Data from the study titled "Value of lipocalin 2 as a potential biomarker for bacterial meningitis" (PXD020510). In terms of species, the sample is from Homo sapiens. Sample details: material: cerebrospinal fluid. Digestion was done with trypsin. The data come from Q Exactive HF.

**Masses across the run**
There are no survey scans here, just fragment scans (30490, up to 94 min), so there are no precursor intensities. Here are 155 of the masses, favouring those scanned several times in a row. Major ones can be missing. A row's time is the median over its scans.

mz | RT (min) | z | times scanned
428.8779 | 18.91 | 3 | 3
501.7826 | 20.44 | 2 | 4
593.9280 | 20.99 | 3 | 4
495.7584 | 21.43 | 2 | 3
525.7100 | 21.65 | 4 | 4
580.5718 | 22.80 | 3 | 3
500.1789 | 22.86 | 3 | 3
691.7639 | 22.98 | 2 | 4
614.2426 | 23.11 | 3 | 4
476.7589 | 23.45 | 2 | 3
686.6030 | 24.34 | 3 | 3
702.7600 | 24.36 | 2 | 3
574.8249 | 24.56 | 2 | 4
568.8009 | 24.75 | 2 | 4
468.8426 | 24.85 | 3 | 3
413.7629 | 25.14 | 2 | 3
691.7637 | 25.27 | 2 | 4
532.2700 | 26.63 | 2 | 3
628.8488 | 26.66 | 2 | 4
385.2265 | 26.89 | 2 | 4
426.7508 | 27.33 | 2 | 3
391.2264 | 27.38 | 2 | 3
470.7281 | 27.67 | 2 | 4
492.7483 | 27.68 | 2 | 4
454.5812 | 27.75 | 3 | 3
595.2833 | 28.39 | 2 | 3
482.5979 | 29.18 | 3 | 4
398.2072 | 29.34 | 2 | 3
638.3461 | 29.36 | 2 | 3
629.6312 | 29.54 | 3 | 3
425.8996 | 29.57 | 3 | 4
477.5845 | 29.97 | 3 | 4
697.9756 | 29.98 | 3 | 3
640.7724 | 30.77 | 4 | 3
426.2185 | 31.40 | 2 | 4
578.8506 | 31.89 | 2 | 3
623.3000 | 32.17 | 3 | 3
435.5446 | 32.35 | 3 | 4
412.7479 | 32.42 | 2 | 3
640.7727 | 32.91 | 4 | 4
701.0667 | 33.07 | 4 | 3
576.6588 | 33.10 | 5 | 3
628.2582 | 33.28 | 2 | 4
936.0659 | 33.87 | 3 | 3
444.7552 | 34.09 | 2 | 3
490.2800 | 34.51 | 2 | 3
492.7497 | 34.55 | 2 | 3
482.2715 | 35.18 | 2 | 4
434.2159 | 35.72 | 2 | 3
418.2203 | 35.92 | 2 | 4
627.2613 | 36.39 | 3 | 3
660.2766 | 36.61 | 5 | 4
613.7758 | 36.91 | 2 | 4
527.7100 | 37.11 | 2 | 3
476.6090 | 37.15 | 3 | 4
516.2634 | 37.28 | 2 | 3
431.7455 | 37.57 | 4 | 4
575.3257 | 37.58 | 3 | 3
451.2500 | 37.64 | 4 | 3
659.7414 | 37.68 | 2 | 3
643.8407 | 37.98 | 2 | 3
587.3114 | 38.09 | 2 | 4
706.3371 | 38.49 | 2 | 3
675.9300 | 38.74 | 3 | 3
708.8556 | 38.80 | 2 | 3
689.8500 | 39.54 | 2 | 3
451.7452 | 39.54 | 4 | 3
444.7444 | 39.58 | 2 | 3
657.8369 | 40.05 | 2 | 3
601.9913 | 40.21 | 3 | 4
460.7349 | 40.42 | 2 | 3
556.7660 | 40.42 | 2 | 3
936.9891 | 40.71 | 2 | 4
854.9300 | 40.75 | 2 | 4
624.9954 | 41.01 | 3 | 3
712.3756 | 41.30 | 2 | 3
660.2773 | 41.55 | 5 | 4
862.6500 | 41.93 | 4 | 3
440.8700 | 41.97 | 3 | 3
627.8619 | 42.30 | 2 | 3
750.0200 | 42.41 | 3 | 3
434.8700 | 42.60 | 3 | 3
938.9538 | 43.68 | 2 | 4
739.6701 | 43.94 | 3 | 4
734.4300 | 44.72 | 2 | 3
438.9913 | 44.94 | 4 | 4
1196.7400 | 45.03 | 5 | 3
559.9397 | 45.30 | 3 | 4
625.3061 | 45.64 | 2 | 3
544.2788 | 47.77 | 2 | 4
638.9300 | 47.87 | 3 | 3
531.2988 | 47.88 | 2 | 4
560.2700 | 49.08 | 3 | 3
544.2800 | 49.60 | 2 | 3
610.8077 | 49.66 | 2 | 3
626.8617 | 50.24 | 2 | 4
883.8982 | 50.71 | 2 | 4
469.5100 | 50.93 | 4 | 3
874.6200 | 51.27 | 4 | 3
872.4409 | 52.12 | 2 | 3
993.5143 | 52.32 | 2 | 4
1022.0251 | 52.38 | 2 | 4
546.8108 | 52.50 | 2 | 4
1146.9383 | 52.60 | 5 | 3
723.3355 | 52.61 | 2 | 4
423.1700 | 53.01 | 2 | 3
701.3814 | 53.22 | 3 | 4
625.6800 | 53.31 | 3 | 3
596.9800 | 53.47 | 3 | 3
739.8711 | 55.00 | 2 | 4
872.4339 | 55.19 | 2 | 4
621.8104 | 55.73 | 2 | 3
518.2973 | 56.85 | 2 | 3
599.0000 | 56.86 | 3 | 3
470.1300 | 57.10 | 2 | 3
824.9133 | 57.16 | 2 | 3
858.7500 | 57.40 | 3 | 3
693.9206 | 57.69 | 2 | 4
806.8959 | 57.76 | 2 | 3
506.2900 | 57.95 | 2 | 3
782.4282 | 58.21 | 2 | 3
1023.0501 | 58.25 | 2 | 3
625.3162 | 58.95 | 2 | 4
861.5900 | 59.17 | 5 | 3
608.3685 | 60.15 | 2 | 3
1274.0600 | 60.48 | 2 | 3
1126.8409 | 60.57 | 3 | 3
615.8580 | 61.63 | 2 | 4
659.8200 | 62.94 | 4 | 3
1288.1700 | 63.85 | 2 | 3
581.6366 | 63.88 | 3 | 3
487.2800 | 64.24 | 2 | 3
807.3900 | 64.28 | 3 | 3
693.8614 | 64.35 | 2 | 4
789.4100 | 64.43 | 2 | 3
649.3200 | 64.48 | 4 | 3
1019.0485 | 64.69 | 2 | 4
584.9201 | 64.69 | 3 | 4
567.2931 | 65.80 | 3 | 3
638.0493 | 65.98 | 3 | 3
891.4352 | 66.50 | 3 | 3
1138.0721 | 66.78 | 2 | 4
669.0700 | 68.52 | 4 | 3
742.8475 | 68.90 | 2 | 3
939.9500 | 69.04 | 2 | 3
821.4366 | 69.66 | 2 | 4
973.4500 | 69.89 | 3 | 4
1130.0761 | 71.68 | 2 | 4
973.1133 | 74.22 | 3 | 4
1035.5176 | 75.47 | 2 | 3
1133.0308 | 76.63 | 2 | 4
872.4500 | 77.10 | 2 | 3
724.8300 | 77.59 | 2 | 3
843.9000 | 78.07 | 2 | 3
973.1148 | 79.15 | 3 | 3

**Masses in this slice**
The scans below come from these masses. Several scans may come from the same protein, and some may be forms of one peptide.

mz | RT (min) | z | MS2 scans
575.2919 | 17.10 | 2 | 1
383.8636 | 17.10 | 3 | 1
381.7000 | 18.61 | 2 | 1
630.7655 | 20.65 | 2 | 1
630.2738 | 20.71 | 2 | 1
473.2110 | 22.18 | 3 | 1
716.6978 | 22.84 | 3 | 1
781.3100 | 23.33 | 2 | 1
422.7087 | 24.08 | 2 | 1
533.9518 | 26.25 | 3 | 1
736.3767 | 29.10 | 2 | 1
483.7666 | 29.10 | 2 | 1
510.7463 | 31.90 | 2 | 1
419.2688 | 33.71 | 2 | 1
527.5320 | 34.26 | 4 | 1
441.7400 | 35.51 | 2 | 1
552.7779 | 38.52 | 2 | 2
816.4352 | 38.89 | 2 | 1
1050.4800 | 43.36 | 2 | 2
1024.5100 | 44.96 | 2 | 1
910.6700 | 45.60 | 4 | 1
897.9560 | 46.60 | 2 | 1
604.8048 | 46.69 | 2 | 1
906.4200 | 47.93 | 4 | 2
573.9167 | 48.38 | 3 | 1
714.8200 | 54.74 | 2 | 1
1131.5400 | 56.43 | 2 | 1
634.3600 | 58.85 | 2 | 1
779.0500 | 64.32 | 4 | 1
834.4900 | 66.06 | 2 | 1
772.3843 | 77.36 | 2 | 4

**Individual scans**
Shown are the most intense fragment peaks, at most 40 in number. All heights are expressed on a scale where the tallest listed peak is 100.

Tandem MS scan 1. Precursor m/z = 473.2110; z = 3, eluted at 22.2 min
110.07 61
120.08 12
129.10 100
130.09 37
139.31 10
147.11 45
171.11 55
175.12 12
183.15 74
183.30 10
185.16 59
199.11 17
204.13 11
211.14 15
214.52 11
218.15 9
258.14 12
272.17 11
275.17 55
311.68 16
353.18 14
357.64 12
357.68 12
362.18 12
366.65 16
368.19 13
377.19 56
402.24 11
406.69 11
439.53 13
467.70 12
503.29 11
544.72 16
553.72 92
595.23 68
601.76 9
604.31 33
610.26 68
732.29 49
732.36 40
Annotated peaks: 553.72 y9^2+, 183.15 PL-28 internal, 610.26 y10^2+, 595.23 y4, 110.07 imm H, 171.11 a2, 732.29 y5, 199.11 b2, 544.72 y9-18^2+, 366.65 y5^2+, 211.14 PL internal, 439.53 y11^3+, 175.12 y1, 467.70 y7^2+, 357.64 y5-18^2+, 272.17 y2, 601.76 y10-17^2+
Suggested sequence: TPLGDTTHTC[+119.0041]PR
Reliability: 40%

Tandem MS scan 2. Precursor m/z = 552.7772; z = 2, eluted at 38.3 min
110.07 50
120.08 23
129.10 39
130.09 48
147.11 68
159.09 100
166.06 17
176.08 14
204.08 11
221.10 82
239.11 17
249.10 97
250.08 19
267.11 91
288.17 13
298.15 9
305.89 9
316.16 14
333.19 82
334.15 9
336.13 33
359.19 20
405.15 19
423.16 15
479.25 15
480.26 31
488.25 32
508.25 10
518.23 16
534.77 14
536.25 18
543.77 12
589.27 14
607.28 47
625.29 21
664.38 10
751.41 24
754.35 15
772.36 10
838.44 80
Annotated peaks: 159.09 imm W, 249.10 b2-18, 267.11 b2, 333.19 y2, 838.44 y7, 147.11 y1, 110.07 imm H, 130.09 y1-17, 607.28 b6-18, 129.10 y1-18, 336.13 b3-18, 488.25 y8^2+, 480.26 y3, 751.41 y6, 120.08 imm F, 625.29 b6, 359.19 SSLA internal, 536.25 b5-18, 239.11 a2, 423.16 b4-18, 754.35 b7-18, 479.25 y8-18^2+, 316.16 y2-17, 543.77 parent-18^2+, 664.38 y5, 772.36 b7, 334.15 FW internal
Suggested sequence: EHSSLAFWK
Reliability: 99%

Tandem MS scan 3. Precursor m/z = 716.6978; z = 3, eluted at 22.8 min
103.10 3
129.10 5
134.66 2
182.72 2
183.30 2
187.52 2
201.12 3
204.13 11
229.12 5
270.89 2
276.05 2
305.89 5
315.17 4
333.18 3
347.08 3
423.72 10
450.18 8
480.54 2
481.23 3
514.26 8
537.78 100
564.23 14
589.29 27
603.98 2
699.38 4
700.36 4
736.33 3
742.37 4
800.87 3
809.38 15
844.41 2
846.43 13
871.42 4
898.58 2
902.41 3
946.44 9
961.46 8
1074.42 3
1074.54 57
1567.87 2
Annotated peaks: none
Suggested sequence: unknown

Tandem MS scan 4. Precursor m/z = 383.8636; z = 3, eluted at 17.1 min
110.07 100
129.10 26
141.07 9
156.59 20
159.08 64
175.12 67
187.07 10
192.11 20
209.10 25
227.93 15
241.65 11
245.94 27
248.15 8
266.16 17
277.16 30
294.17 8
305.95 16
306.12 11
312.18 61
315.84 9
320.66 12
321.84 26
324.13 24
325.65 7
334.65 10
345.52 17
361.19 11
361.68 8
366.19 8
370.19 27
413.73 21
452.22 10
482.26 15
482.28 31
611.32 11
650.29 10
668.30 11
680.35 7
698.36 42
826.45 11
Annotated peaks: 110.07 imm H, 175.12 y1, 159.08 a2, 312.18 y2, 698.36 y6, 482.28 y4, 321.84 y8^3+, 209.10 AH internal, 324.13 b3, 413.73 y7^2+, 156.59 y2^2+, 192.11 y3^2+, 266.16 HK internal, 345.52 y9^3+, 482.26 y8^2+, 826.45 y7, 611.32 y5, 241.65 y4^2+, 306.12 b3-18, 668.30 b6, 650.29 b6-18, 334.65 b6^2+, 187.07 b2, 452.22 b4, 366.19 y3-17, 294.17 y2-18, 325.65 b6-18^2+, 680.35 y6-18
Suggested sequence: DAHKSEVAHR
Reliability: 99%

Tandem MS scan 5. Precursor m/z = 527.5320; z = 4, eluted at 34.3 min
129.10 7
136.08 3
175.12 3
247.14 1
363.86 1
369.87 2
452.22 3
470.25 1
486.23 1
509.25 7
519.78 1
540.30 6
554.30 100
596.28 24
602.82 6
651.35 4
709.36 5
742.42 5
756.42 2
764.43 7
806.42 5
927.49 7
Annotated peaks: 554.30 b10^2+, 596.28 y6, 509.25 y5, 602.82 b11^2+, 709.36 y7, 806.42 y8, 651.35 b12^2+, 452.22 y4, 175.12 y1, 136.08 imm Y, 756.42 b14^2+, 369.87 b10^3+, 470.25 b8^2+, 486.23 b4
Suggested sequence: REEAPSLRPAPPPISGGGYR
Reliability: 99%

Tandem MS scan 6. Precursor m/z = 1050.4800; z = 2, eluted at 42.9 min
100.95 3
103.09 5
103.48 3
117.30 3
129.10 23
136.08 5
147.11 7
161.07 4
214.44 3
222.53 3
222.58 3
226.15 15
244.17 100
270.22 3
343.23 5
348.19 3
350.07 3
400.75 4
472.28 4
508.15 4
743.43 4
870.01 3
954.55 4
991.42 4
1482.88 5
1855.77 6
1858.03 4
Annotated peaks: 244.17 y2, 129.10 y1-18, 226.15 y2-18, 147.11 y1, 343.23 y3, 136.08 imm Y, 472.28 y4, 743.43 y7
Suggested sequence: KCSYTEDAQCIDGTIEVPK
Reliability: 90%

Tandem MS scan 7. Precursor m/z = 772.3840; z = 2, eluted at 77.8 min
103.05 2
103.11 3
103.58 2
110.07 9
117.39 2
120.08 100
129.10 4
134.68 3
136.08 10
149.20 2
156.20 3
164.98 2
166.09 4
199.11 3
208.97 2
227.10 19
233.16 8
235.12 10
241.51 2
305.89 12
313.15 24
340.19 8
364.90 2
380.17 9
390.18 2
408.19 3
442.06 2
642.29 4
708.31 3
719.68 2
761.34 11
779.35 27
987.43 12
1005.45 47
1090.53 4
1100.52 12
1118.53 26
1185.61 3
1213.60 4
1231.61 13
Annotated peaks: 120.08 imm F, 1005.45 b8, 779.35 b6, 1118.53 b9, 313.15 y2, 227.10 PE internal, 1231.61 b10, 987.43 b8-18, 1100.52 b9-18, 761.34 b6-18, 235.12 b2, 136.08 imm Y, 380.17 b3-18, 110.07 imm H, 340.19 PEL internal, 166.09 y1, 1090.53 a9, 1213.60 b10-18, 642.29 PYFYA internal, 408.19 PYF internal, 199.11 PE-28 internal, 708.31 b5, 390.18 b6^2+
Suggested sequence: HPYFYAPELLFF
Reliability: 99%

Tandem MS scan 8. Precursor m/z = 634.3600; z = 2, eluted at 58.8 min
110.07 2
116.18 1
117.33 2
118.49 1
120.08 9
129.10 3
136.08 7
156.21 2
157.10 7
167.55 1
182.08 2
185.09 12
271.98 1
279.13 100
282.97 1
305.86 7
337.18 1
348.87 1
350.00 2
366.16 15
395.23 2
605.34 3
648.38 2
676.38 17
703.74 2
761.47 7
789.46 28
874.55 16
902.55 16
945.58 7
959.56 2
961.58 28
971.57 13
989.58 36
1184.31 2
Annotated peaks: 279.13 y2, 989.58 b9, 789.46 b7, 961.58 a9, 676.38 b6, 902.55 b8, 874.55 a8, 366.16 y3, 971.57 b9-18, 185.09 SP internal, 157.10 SP-28 internal, 136.08 imm Y, 761.47 a7, 605.34 b5, 182.08 y1, 648.38 a6, 395.23 b7^2+
Suggested sequence: RYTIAALLSPY
Reliability: 99%

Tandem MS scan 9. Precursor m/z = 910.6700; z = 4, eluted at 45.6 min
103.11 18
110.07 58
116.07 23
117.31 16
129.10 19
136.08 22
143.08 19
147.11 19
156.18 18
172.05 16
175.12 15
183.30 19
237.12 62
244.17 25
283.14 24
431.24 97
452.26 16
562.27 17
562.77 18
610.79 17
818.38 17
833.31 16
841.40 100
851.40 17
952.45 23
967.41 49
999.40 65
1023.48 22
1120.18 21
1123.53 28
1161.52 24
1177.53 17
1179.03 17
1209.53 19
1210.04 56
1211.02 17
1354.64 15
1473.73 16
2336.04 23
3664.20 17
Annotated peaks: 841.40 b8, 431.24 y4, 110.07 imm H, 1123.53 b11, 283.14 PQG internal, 952.45 y9, 1023.48 y10, 562.77 b11^2+ isotope, 851.40 y8, 562.27 b11^2+, 610.79 b12^2+, 175.12 y1
Suggested sequence: DHSHGPPLPQGPPPLLPM[+15.9949]SCSSCQHATFGTN[+0.9840]GAQR
Reliability: 45%

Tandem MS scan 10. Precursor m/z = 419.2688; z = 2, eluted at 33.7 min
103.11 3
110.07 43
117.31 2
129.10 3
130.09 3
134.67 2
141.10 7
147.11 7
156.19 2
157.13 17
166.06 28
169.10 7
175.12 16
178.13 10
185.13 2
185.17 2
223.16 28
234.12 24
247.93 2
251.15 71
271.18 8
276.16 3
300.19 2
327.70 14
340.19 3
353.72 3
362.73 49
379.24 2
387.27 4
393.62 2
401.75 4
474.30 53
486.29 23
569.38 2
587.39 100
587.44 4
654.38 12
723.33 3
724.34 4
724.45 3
Annotated peaks: 587.39 y5, 251.15 b2, 474.30 y4, 362.73 y6^2+, 110.07 imm H, 223.16 a2, 175.12 y1, 271.18 y2-17, 387.27 y3, 724.45 y6, 353.72 y6-18^2+, 569.38 y5-18, 300.19 LSV internal
Suggested sequence: LHLSVLR
Reliability: 99%

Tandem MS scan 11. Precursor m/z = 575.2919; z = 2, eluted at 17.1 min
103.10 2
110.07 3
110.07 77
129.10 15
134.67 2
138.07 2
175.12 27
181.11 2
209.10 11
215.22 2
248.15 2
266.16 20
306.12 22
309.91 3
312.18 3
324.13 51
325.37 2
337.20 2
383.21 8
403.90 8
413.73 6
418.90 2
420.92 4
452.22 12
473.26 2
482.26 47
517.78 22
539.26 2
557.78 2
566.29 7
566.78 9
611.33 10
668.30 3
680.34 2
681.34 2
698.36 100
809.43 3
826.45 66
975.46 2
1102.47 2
Same neutral mass as scan 4, at another charge and at about the same time. The peaks in common include scan 4's b6, y1, y2, y5, y6, y7, y7^2+ and y8^2+.
Annotated peaks: 698.36 y6, 110.07 imm H, 826.45 y7, 324.13 b3, 482.26 y8^2+, 175.12 y1, 517.78 y9^2+, 306.12 b3-18, 266.16 HK internal, 452.22 b4, 209.10 AH internal, 611.33 y5, 566.78 parent-17^2+, 383.21 y3, 566.29 parent-18^2+, 413.73 y7^2+, 312.18 y2, 668.30 b6, 809.43 y7-17, 473.26 y8-18^2+, 975.46 b9, 337.20 AHK internal, 680.34 y6-18, 181.11 AH-28 internal, 539.26 b5
Suggested sequence: DAHKSEVAHR
Reliability: 99%

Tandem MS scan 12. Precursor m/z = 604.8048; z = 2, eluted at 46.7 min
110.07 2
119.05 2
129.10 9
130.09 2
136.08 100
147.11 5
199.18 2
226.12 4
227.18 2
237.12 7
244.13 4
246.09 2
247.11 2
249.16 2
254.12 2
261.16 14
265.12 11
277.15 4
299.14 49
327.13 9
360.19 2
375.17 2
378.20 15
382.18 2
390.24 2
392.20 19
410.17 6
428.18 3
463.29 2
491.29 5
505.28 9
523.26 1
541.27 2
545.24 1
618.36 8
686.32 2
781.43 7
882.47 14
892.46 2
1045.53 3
Annotated peaks: 136.08 imm Y, 299.14 a2, 392.20 y3, 378.20 TYL internal, 261.16 y2, 882.47 y7, 265.12 YT internal, 327.13 b2, 505.28 y4, 129.10 y1-18, 618.36 y5, 237.12 YT-28 internal, 781.43 y6, 410.17 b3-18, 147.11 y1, 491.29 TYLI internal, 277.15 YL internal, 244.13 y2-17, 428.18 b3, 1045.53 y8, 247.11 YT-18 internal, 227.18 LI internal, 390.24 YLI internal, 130.09 y1-17, 360.19 TYL-18 internal, 375.17 y3-17, 246.09 MN internal, 541.27 YTYL internal, 249.16 YL-28 internal, 686.32 b5-18, 199.18 LI-28 internal
Suggested sequence: YYTYLIMNK
Reliability: 99%

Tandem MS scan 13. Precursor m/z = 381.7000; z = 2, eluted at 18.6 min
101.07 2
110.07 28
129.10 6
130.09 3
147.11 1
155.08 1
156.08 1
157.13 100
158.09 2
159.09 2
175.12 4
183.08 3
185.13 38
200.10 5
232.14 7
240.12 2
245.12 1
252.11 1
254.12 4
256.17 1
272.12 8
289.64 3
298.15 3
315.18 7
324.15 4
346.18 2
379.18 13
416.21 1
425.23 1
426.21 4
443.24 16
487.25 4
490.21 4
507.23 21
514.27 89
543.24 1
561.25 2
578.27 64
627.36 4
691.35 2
Annotated peaks: 157.13 a2, 514.27 y5-64, 578.27 y5, 185.13 b2, 507.23 y4, 443.24 y4-64, 379.18 y3, 315.18 y3-64, 232.14 y2, 200.10 AQ internal, 254.12 y4^2+, 490.21 y4-17, 175.12 y1, 627.36 y6-64, 289.64 y5^2+, 101.07 imm Q, 346.18 y6^2+, 691.35 y6, 561.25 y5-17, 158.09 y1-17, 256.17 b3
Suggested sequence: ALAQM[Oxidation]GR
Reliability: 99%

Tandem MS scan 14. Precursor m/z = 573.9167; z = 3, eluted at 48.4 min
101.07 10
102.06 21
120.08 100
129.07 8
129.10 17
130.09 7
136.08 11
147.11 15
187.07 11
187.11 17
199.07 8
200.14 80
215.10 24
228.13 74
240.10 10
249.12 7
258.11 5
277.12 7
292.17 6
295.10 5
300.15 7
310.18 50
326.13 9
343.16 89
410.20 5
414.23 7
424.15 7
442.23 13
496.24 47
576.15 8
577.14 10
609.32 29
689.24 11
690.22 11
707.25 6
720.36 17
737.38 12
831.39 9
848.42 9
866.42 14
Annotated peaks: 120.08 imm F, 310.18 y2, 496.24 y4, 609.32 y5, 102.06 imm E, 720.36 y6-17, 129.10 y1-18, 147.11 y1, 866.42 y7, 737.38 y6, 136.08 imm Y, 690.22 b5-17, 187.07 GE internal, 689.24 b5-18, 101.07 a1, 577.14 b4-17, 240.10 EQ-18 internal, 848.42 y7-18, 576.15 b4-18, 300.15 LGE internal, 277.12 FE internal, 130.09 y1-17, 249.12 FE-28 internal, 707.25 b5, 292.17 y2-18, 258.11 EQ internal
Suggested sequence: QNC[+119.0041]ELFEQLGEYK
Reliability: 35%

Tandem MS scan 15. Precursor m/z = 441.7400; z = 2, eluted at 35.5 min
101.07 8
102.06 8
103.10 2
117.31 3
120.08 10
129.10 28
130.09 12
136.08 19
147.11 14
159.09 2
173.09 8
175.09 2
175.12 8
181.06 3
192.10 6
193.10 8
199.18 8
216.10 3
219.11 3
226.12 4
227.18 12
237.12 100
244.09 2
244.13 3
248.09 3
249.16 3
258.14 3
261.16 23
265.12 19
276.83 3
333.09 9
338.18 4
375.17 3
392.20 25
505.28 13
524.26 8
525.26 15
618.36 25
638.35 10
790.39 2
Against scan 12, the neutral mass is about 326.13 Da lighter. The peaks in common include scan 12's y1, y2, y3, y4 and y5.
Annotated peaks: 237.12 a2, 129.10 y1-18, 618.36 y5, 392.20 y3, 261.16 y2, 265.12 b2, 136.08 imm Y, 147.11 y1, 505.28 y4, 130.09 y1-17, 227.18 LI internal, 199.18 LI-28 internal, 375.17 y3-17, 244.13 y2-17
Suggested sequence: TYLIMNK
Reliability: 99%

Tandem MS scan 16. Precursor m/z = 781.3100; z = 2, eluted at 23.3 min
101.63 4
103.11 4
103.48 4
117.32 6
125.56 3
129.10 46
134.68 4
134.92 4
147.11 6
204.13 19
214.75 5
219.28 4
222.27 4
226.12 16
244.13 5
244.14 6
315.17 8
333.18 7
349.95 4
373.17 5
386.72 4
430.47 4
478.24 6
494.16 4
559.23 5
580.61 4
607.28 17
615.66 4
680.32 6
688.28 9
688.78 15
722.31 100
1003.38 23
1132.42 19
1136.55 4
Annotated peaks: 129.10 y1-18, 1003.38 y8, 204.13 y2, 1132.42 y9, 688.78 y11^2+ isotope, 688.28 y11^2+, 315.17 y3-18, 333.18 y3, 680.32 y6, 147.11 y1, 559.23 b5, 373.17 DKE internal
Suggested sequence: ADDKETC[+119.0041]FAEEGK
Reliability: 40%

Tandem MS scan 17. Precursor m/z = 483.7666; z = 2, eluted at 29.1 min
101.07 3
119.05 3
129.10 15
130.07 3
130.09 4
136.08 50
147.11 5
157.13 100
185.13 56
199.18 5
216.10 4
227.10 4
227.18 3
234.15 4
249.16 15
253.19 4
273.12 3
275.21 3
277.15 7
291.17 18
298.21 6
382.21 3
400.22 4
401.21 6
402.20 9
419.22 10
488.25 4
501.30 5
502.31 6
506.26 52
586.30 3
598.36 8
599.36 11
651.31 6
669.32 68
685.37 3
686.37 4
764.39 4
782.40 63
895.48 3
Annotated peaks: 157.13 a2, 669.32 y6, 782.40 y7, 185.13 b2, 506.26 y5, 136.08 imm Y, 291.17 y3, 129.10 y1-18, 249.16 LY-28 internal, 419.22 y4, 402.20 y4-17, 277.15 LY internal, 298.21 b3, 401.21 y4-18, 651.31 y6-18, 147.11 y1, 199.18 LL-28 internal, 234.15 y2, 130.09 y1-17, 216.10 SQ internal, 764.39 y7-18, 488.25 y5-18, 227.18 LL internal, 101.07 imm Q, 273.12 SQG internal, 895.48 y8
Suggested sequence: ALLYSQGSK
Reliability: 99%

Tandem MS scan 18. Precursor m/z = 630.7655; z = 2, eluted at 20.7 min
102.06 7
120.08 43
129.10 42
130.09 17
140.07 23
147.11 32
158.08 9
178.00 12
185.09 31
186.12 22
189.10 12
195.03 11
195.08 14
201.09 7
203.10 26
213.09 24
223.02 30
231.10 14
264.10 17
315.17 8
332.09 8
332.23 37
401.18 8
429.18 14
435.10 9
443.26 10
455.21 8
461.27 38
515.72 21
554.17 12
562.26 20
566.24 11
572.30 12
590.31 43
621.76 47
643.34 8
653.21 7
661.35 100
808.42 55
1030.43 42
Annotated peaks: 661.35 y6, 808.42 y7, 621.76 parent-18^2+, 590.31 y5, 120.08 imm F, 129.10 y1-18, 1030.43 y8, 461.27 y4, 332.23 y3, 147.11 y1, 203.10 a2, 213.09 b2-18, 186.12 GK internal, 515.72 y8^2+, 130.09 y1-17, 231.10 b2, 572.30 y5-18, 566.24 y9^2+, 443.26 y4-18, 435.10 b3-18, 643.34 y6-18, 315.17 EGK internal, 102.06 a1, 653.21 b5-18, 201.09 AE internal
Suggested sequence: ETC[+119.0041]FAEEGKK
Reliability: 40%

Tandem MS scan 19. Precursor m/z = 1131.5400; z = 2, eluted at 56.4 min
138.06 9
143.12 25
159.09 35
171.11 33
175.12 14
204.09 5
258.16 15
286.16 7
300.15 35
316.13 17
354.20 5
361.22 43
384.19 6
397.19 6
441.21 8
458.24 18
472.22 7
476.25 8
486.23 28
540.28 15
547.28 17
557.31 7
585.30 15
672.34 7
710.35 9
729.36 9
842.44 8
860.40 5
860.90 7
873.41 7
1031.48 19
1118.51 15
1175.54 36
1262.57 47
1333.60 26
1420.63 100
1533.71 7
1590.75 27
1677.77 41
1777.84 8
Annotated peaks: 1262.57 y12, 1677.77 y17, 1175.54 y11, 159.09 imm W, 300.15 b3, 171.11 b2, 486.23 b4, 1590.75 y16, 143.12 a2, 316.13 EW internal, 547.28 y5, 258.16 WV-28 internal, 585.30 b5, 1118.51 y10, 710.35 y6, 476.25 y4, 873.41 y7, 672.34 b6, 286.16 WV internal
Suggested sequence: GLEWVSAISGSGGSTYYADS[Formyl]VK
Reliability: 35%

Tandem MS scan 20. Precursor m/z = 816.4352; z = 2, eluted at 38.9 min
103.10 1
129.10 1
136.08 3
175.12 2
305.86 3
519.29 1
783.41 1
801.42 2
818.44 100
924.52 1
Annotated peaks: none
Suggested sequence: unassigned

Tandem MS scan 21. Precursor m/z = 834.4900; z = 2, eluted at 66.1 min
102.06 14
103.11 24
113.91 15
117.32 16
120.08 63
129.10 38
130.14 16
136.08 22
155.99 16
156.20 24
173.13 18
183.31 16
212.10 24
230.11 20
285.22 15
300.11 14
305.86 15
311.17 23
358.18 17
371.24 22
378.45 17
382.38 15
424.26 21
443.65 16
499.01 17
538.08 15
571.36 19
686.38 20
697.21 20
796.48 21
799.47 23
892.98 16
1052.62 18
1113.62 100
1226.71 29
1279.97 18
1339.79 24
Annotated peaks: 1113.62 y10, 1226.71 y11, 1339.79 y12, 212.10 b3-18, 311.17 b4-18, 799.47 y7, 371.24 y3, 424.26 b5-18, 230.11 b3, 686.38 y6, 571.36 y5
Suggested sequence: AGTVLLNSLLDTVPVR
Reliability: 99%

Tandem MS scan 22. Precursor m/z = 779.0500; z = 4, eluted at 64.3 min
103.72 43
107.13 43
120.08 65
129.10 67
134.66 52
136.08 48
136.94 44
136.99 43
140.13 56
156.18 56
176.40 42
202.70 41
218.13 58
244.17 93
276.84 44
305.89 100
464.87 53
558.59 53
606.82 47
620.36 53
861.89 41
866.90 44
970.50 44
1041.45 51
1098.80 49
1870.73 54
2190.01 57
Annotated peaks: none
Suggested sequence: unknown

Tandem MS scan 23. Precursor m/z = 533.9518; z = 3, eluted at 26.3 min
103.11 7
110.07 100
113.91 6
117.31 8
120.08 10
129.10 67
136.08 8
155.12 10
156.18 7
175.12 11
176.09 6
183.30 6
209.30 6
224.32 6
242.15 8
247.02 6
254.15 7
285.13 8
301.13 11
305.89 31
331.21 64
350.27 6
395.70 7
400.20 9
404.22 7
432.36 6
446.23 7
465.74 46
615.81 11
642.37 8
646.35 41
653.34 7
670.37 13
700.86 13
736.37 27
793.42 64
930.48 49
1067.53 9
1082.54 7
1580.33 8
Annotated peaks: 110.07 imm H, 331.21 y3, 793.42 y7, 930.48 y8, 465.74 y8^2+, 646.35 y6, 736.37 y13^2+, 700.86 y12^2+, 670.37 b6, 301.13 YH internal, 175.12 y1, 615.81 y10^2+, 120.08 imm F, 400.20 VYH internal, 1067.53 y9, 136.08 imm Y, 285.13 HF internal, 242.15 AAV internal, 642.37 a6, 653.34 b6-17, 395.70 b7-17^2+, 254.15 b3-17, 404.22 b7^2+, 446.23 y4
Suggested sequence: KAAVYHHFISDGVR
Reliability: 99%

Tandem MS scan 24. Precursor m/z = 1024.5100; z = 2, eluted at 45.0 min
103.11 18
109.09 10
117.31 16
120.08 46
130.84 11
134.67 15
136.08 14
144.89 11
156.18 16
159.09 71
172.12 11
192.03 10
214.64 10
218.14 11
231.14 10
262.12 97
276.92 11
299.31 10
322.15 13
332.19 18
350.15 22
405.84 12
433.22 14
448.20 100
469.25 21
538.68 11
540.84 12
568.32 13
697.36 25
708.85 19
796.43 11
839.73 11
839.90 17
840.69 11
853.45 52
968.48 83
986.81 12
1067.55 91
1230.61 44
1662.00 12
Annotated peaks: 1067.55 y10, 968.48 y9, 159.09 imm W, 853.45 y8, 120.08 imm F, 1230.61 y11, 697.36 y6, 350.15 WY internal, 469.25 y4, 708.85 y12^2+, 332.19 y3, 136.08 imm Y, 322.15 WY-28 internal, 568.32 y5, 796.43 y7
Suggested sequence: EVQFKWYVDGVEVHNAK
Reliability: 99%

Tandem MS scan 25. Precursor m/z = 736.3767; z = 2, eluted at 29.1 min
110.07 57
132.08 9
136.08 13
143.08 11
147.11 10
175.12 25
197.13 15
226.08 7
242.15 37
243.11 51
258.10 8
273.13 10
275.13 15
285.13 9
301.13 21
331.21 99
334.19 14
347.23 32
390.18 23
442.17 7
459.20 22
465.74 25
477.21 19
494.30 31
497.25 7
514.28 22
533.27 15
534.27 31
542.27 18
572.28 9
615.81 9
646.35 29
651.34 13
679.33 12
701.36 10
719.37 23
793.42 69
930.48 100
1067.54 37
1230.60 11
Relative to scan 23, this peptide measures about 128.09 Da lighter. Recurring here: scan 23's y1, y3, y6, y7, y8, y8^2+, y9 and y10^2+. Shifted by that mass: scan 23's b6 to 542.27 (b5 here).
Annotated peaks: 930.48 y8, 331.21 y3, 793.42 y7, 110.07 imm H, 1067.54 y9, 242.15 b3, 534.27 y9^2+, 646.35 y6, 175.12 y1, 465.74 y8^2+, 514.28 a5, 301.13 YH internal, 542.27 b5, 533.27 y5, 275.13 HH internal, 136.08 imm Y, 651.34 a6, 679.33 b6, 143.08 b2, 1230.60 y10, 273.13 YH-28 internal, 285.13 HF internal, 615.81 y10^2+
Suggested sequence: AAVYHHFISDGVR
Reliability: 99%

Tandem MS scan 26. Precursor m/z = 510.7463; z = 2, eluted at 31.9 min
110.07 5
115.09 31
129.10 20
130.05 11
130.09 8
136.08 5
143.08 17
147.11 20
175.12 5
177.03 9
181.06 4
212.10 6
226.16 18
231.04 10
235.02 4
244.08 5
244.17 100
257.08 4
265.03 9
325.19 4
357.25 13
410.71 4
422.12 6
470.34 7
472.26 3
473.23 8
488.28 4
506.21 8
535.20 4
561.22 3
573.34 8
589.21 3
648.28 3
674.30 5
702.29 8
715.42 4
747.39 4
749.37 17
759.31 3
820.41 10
Annotated peaks: 244.17 y2, 115.09 a2, 147.11 y1, 129.10 y1-18, 226.16 y2-18, 143.08 b2, 357.25 y3, 130.09 y1-17, 470.34 y4, 759.31 b5-18
Suggested sequence: AAC[+305.0682]LLPK
Reliability: 40%

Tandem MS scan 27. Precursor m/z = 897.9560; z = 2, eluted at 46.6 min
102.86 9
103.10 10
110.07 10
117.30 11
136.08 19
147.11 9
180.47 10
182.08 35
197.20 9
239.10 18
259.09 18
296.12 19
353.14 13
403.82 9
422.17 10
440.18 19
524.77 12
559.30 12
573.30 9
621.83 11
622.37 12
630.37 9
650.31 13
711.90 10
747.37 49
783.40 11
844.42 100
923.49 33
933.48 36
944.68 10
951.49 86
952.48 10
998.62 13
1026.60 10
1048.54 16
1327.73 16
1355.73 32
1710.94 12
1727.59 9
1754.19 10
Annotated peaks: 844.42 y9, 951.49 b9, 747.37 y8, 933.48 b9-18, 182.08 y1, 923.49 a9, 1355.73 b13, 136.08 imm Y, 296.12 y3, 440.18 y5, 239.10 y2, 259.09 b2, 1048.54 b10, 1327.73 a13, 650.31 y7, 353.14 y4, 622.37 PSLRPA internal, 524.77 b10^2+, 621.83 b12^2+, 783.40 b7, 422.17 y5-18, 573.30 b11^2+
Suggested sequence: EEAPSLRPAPPPISGGGY
Reliability: 99%

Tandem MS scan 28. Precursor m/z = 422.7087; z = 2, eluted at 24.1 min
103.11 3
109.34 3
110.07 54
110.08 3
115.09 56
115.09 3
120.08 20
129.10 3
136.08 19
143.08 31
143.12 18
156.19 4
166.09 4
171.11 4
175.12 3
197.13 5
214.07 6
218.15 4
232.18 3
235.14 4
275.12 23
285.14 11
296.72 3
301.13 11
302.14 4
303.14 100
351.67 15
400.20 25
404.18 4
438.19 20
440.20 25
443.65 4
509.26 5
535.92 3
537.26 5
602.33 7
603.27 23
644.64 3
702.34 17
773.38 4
Compared with scan 25, this peptide measures about 627.34 Da lighter. Recurring here: scan 25's b2. Shifted by that mass, divided by the ion's charge: that scan's y7 to 166.09 (y1 here), y8 to 303.14 (y2 here), y9 to 440.20 (y3 here), y10 to 603.27 (y4 here), y10^2+ to 302.14 (y4^2+ here).
Annotated peaks: 303.14 y2, 115.09 a2, 110.07 imm H, 143.08 b2, 440.20 y3, 400.20 VYH internal, 275.12 HH internal, 603.27 y4, 120.08 imm F, 438.19 YHH internal, 136.08 imm Y, 143.12 AV-28 internal, 702.34 y5, 351.67 y5^2+, 285.14 y2-18, 301.13 YH internal, 537.26 VYHH internal, 171.11 AV internal, 166.09 y1, 302.14 y4^2+, 773.38 y6
Suggested sequence: AAVYHHF
Reliability: 99%

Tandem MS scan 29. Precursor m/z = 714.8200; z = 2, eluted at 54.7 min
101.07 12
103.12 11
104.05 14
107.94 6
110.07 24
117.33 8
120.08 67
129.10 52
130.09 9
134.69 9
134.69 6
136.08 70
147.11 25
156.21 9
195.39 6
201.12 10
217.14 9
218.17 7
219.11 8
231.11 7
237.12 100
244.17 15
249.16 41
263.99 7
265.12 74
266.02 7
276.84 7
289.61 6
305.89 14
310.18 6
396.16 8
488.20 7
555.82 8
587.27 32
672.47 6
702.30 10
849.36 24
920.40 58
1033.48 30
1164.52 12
Annotated peaks: 237.12 a2, 265.12 b2, 136.08 imm Y, 120.08 imm F, 920.40 y8, 129.10 y1-18, 587.27 y5, 1033.48 y9, 147.11 y1, 849.36 y7, 104.05 imm M, 1164.52 y10, 702.30 y6, 130.09 y1-17, 219.11 AF internal, 396.16 b3, 488.20 y4
Suggested sequence: TYMLAFDVN[Ammonia-loss]DEK
Reliability: 70%

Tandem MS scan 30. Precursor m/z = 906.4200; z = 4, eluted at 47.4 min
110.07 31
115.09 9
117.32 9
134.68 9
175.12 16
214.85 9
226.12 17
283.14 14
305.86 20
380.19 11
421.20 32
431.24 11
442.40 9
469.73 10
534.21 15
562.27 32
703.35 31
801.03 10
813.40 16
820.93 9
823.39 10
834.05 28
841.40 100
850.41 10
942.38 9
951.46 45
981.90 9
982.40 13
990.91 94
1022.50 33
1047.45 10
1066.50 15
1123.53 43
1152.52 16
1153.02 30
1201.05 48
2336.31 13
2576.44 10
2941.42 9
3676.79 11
Annotated peaks: 841.40 b8, 951.46 y9, 1123.53 b11, 1022.50 y10, 562.27 b11^2+, 421.20 b8^2+, 110.07 imm H, 703.35 y7, 834.05 y24^3+, 226.12 PQ internal, 813.40 a8, 175.12 y1, 1066.50 b10, 534.21 b5, 283.14 PQG internal, 431.24 y4, 380.19 PQGP internal, 469.73 b9^2+, 850.41 y8, 823.39 b8-18, 820.93 b16^2+
Suggested sequence: DHSHGPPLPQGPPPLLPMSCSSCQHATFGTNGAQR
Reliability: 90%

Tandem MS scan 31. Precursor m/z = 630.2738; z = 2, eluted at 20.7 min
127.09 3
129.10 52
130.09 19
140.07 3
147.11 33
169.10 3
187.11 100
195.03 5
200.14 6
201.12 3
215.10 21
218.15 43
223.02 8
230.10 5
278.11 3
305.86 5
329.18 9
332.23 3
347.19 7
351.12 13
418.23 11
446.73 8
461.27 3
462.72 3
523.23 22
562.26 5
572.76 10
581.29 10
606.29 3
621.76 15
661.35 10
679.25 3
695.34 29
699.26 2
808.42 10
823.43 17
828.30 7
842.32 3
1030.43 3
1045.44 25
Annotated peaks: 187.11 a2, 129.10 y1-18, 218.15 y2, 147.11 y1, 695.34 y6, 1045.44 y8, 523.23 y8^2+, 215.10 b2, 130.09 y1-17, 823.43 y7, 621.76 parent-17^2+, 351.12 C[+119.0041]K internal, 418.23 y4, 581.29 y5, 572.76 y9^2+, 329.18 y3-18, 347.19 y3, 200.14 y2-18, 278.11 NY internal, 842.32 b6, 201.12 y2-17, 679.25 b5
Suggested sequence: DVC[+119.0041]KNYAEAK
Reliability: 40%

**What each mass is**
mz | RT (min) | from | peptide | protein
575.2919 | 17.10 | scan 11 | DAHKSEVAHR | ALB
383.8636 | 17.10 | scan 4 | DAHKSEVAHR | ALB
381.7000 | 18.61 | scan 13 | ALAQM[Oxidation]GR | C3
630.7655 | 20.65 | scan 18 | ETC[+119.0041]FAEEGKK (only a guess) | ALB, if the peptide is right
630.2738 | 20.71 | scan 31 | DVC[+119.0041]KNYAEAK (only a guess) | ALB, if the peptide is right
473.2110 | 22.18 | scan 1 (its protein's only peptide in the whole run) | TPLGDTTHTC[+119.0041]PR (only a guess) | IGHG3, if the peptide is right (rests on one peptide)
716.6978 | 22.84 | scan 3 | unassigned | -
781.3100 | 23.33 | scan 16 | ADDKETC[+119.0041]FAEEGK (only a guess) | ALB, if the peptide is right
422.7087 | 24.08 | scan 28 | AAVYHHF | C3
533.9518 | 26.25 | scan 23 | KAAVYHHFISDGVR | C3
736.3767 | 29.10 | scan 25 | AAVYHHFISDGVR | C3
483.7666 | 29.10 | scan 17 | ALLYSQGSK | PTGDS
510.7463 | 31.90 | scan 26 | AAC[+305.0682]LLPK (only a guess) | ALB, if the peptide is right
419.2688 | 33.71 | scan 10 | LHLSVLR | C3 (or a close relative)
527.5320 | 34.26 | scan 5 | REEAPSLRPAPPPISGGGYR | FGB
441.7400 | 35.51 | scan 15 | TYLIMNK | C3
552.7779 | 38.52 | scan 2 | EHSSLAFWK | APOH
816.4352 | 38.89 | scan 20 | unassigned | -
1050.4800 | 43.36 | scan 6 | KCSYTEDAQCIDGTIEVPK | APOH
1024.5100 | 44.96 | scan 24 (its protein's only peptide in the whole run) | EVQFKWYVDGVEVHNAK | IGHG3 (rests on one peptide)
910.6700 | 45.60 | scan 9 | DHSHGPPLPQGPPPLLPM[+15.9949]SCSSCQHATFGTN[+0.9840]GAQR (only a guess) | HRG, if the peptide is right
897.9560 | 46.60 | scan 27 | EEAPSLRPAPPPISGGGY | FGB
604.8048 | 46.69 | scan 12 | YYTYLIMNK | C3
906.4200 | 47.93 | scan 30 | DHSHGPPLPQGPPPLLPMSCSSCQHATFGTNGAQR | HRG
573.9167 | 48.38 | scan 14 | QNC[+119.0041]ELFEQLGEYK (only a guess) | ALB, if the peptide is right
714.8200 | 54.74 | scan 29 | TYMLAFDVN[Ammonia-loss]DEK (uncertain) | ORM1, if the peptide is right
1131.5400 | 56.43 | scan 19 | GLEWVSAISGSGGSTYYADS[Formyl]VK (only a guess) | IGHV3-23, if the peptide is right
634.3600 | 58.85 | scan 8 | RYTIAALLSPY | TTR
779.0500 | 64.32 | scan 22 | unassigned | -
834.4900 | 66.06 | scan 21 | AGTVLLNSLLDTVPVR | PLTP
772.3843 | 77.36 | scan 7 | HPYFYAPELLFF | ALB

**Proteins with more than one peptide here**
- Scans 2 and 6: 2 peptides of Beta-2-glycoprotein 1 (APOH, P02749). These scans cover residues 306-324 and 328-336 of its 345 residues.
- Scans 4, 7 and 11: 2 peptides of Albumin (ALB, P02768). These scans cover residues 25-34 and 170-181 of its 609 residues. Scans 14, 16, 18, 26 and 31 may belong here too.
- Scans 5 and 27: 2 peptides of Fibrinogen beta chain (FGB, P02675). These scans cover residues 53-72 of its 491 residues.
- Scans 10, 12, 13, 15, 23, 25 and 28: 7 peptides of Complement C3 (C3, P01024). These scans cover residues 456-462, 489-497, 913-926 and 1195-1201 of its 1663 residues. 1 of the peptides could also come from a close relative.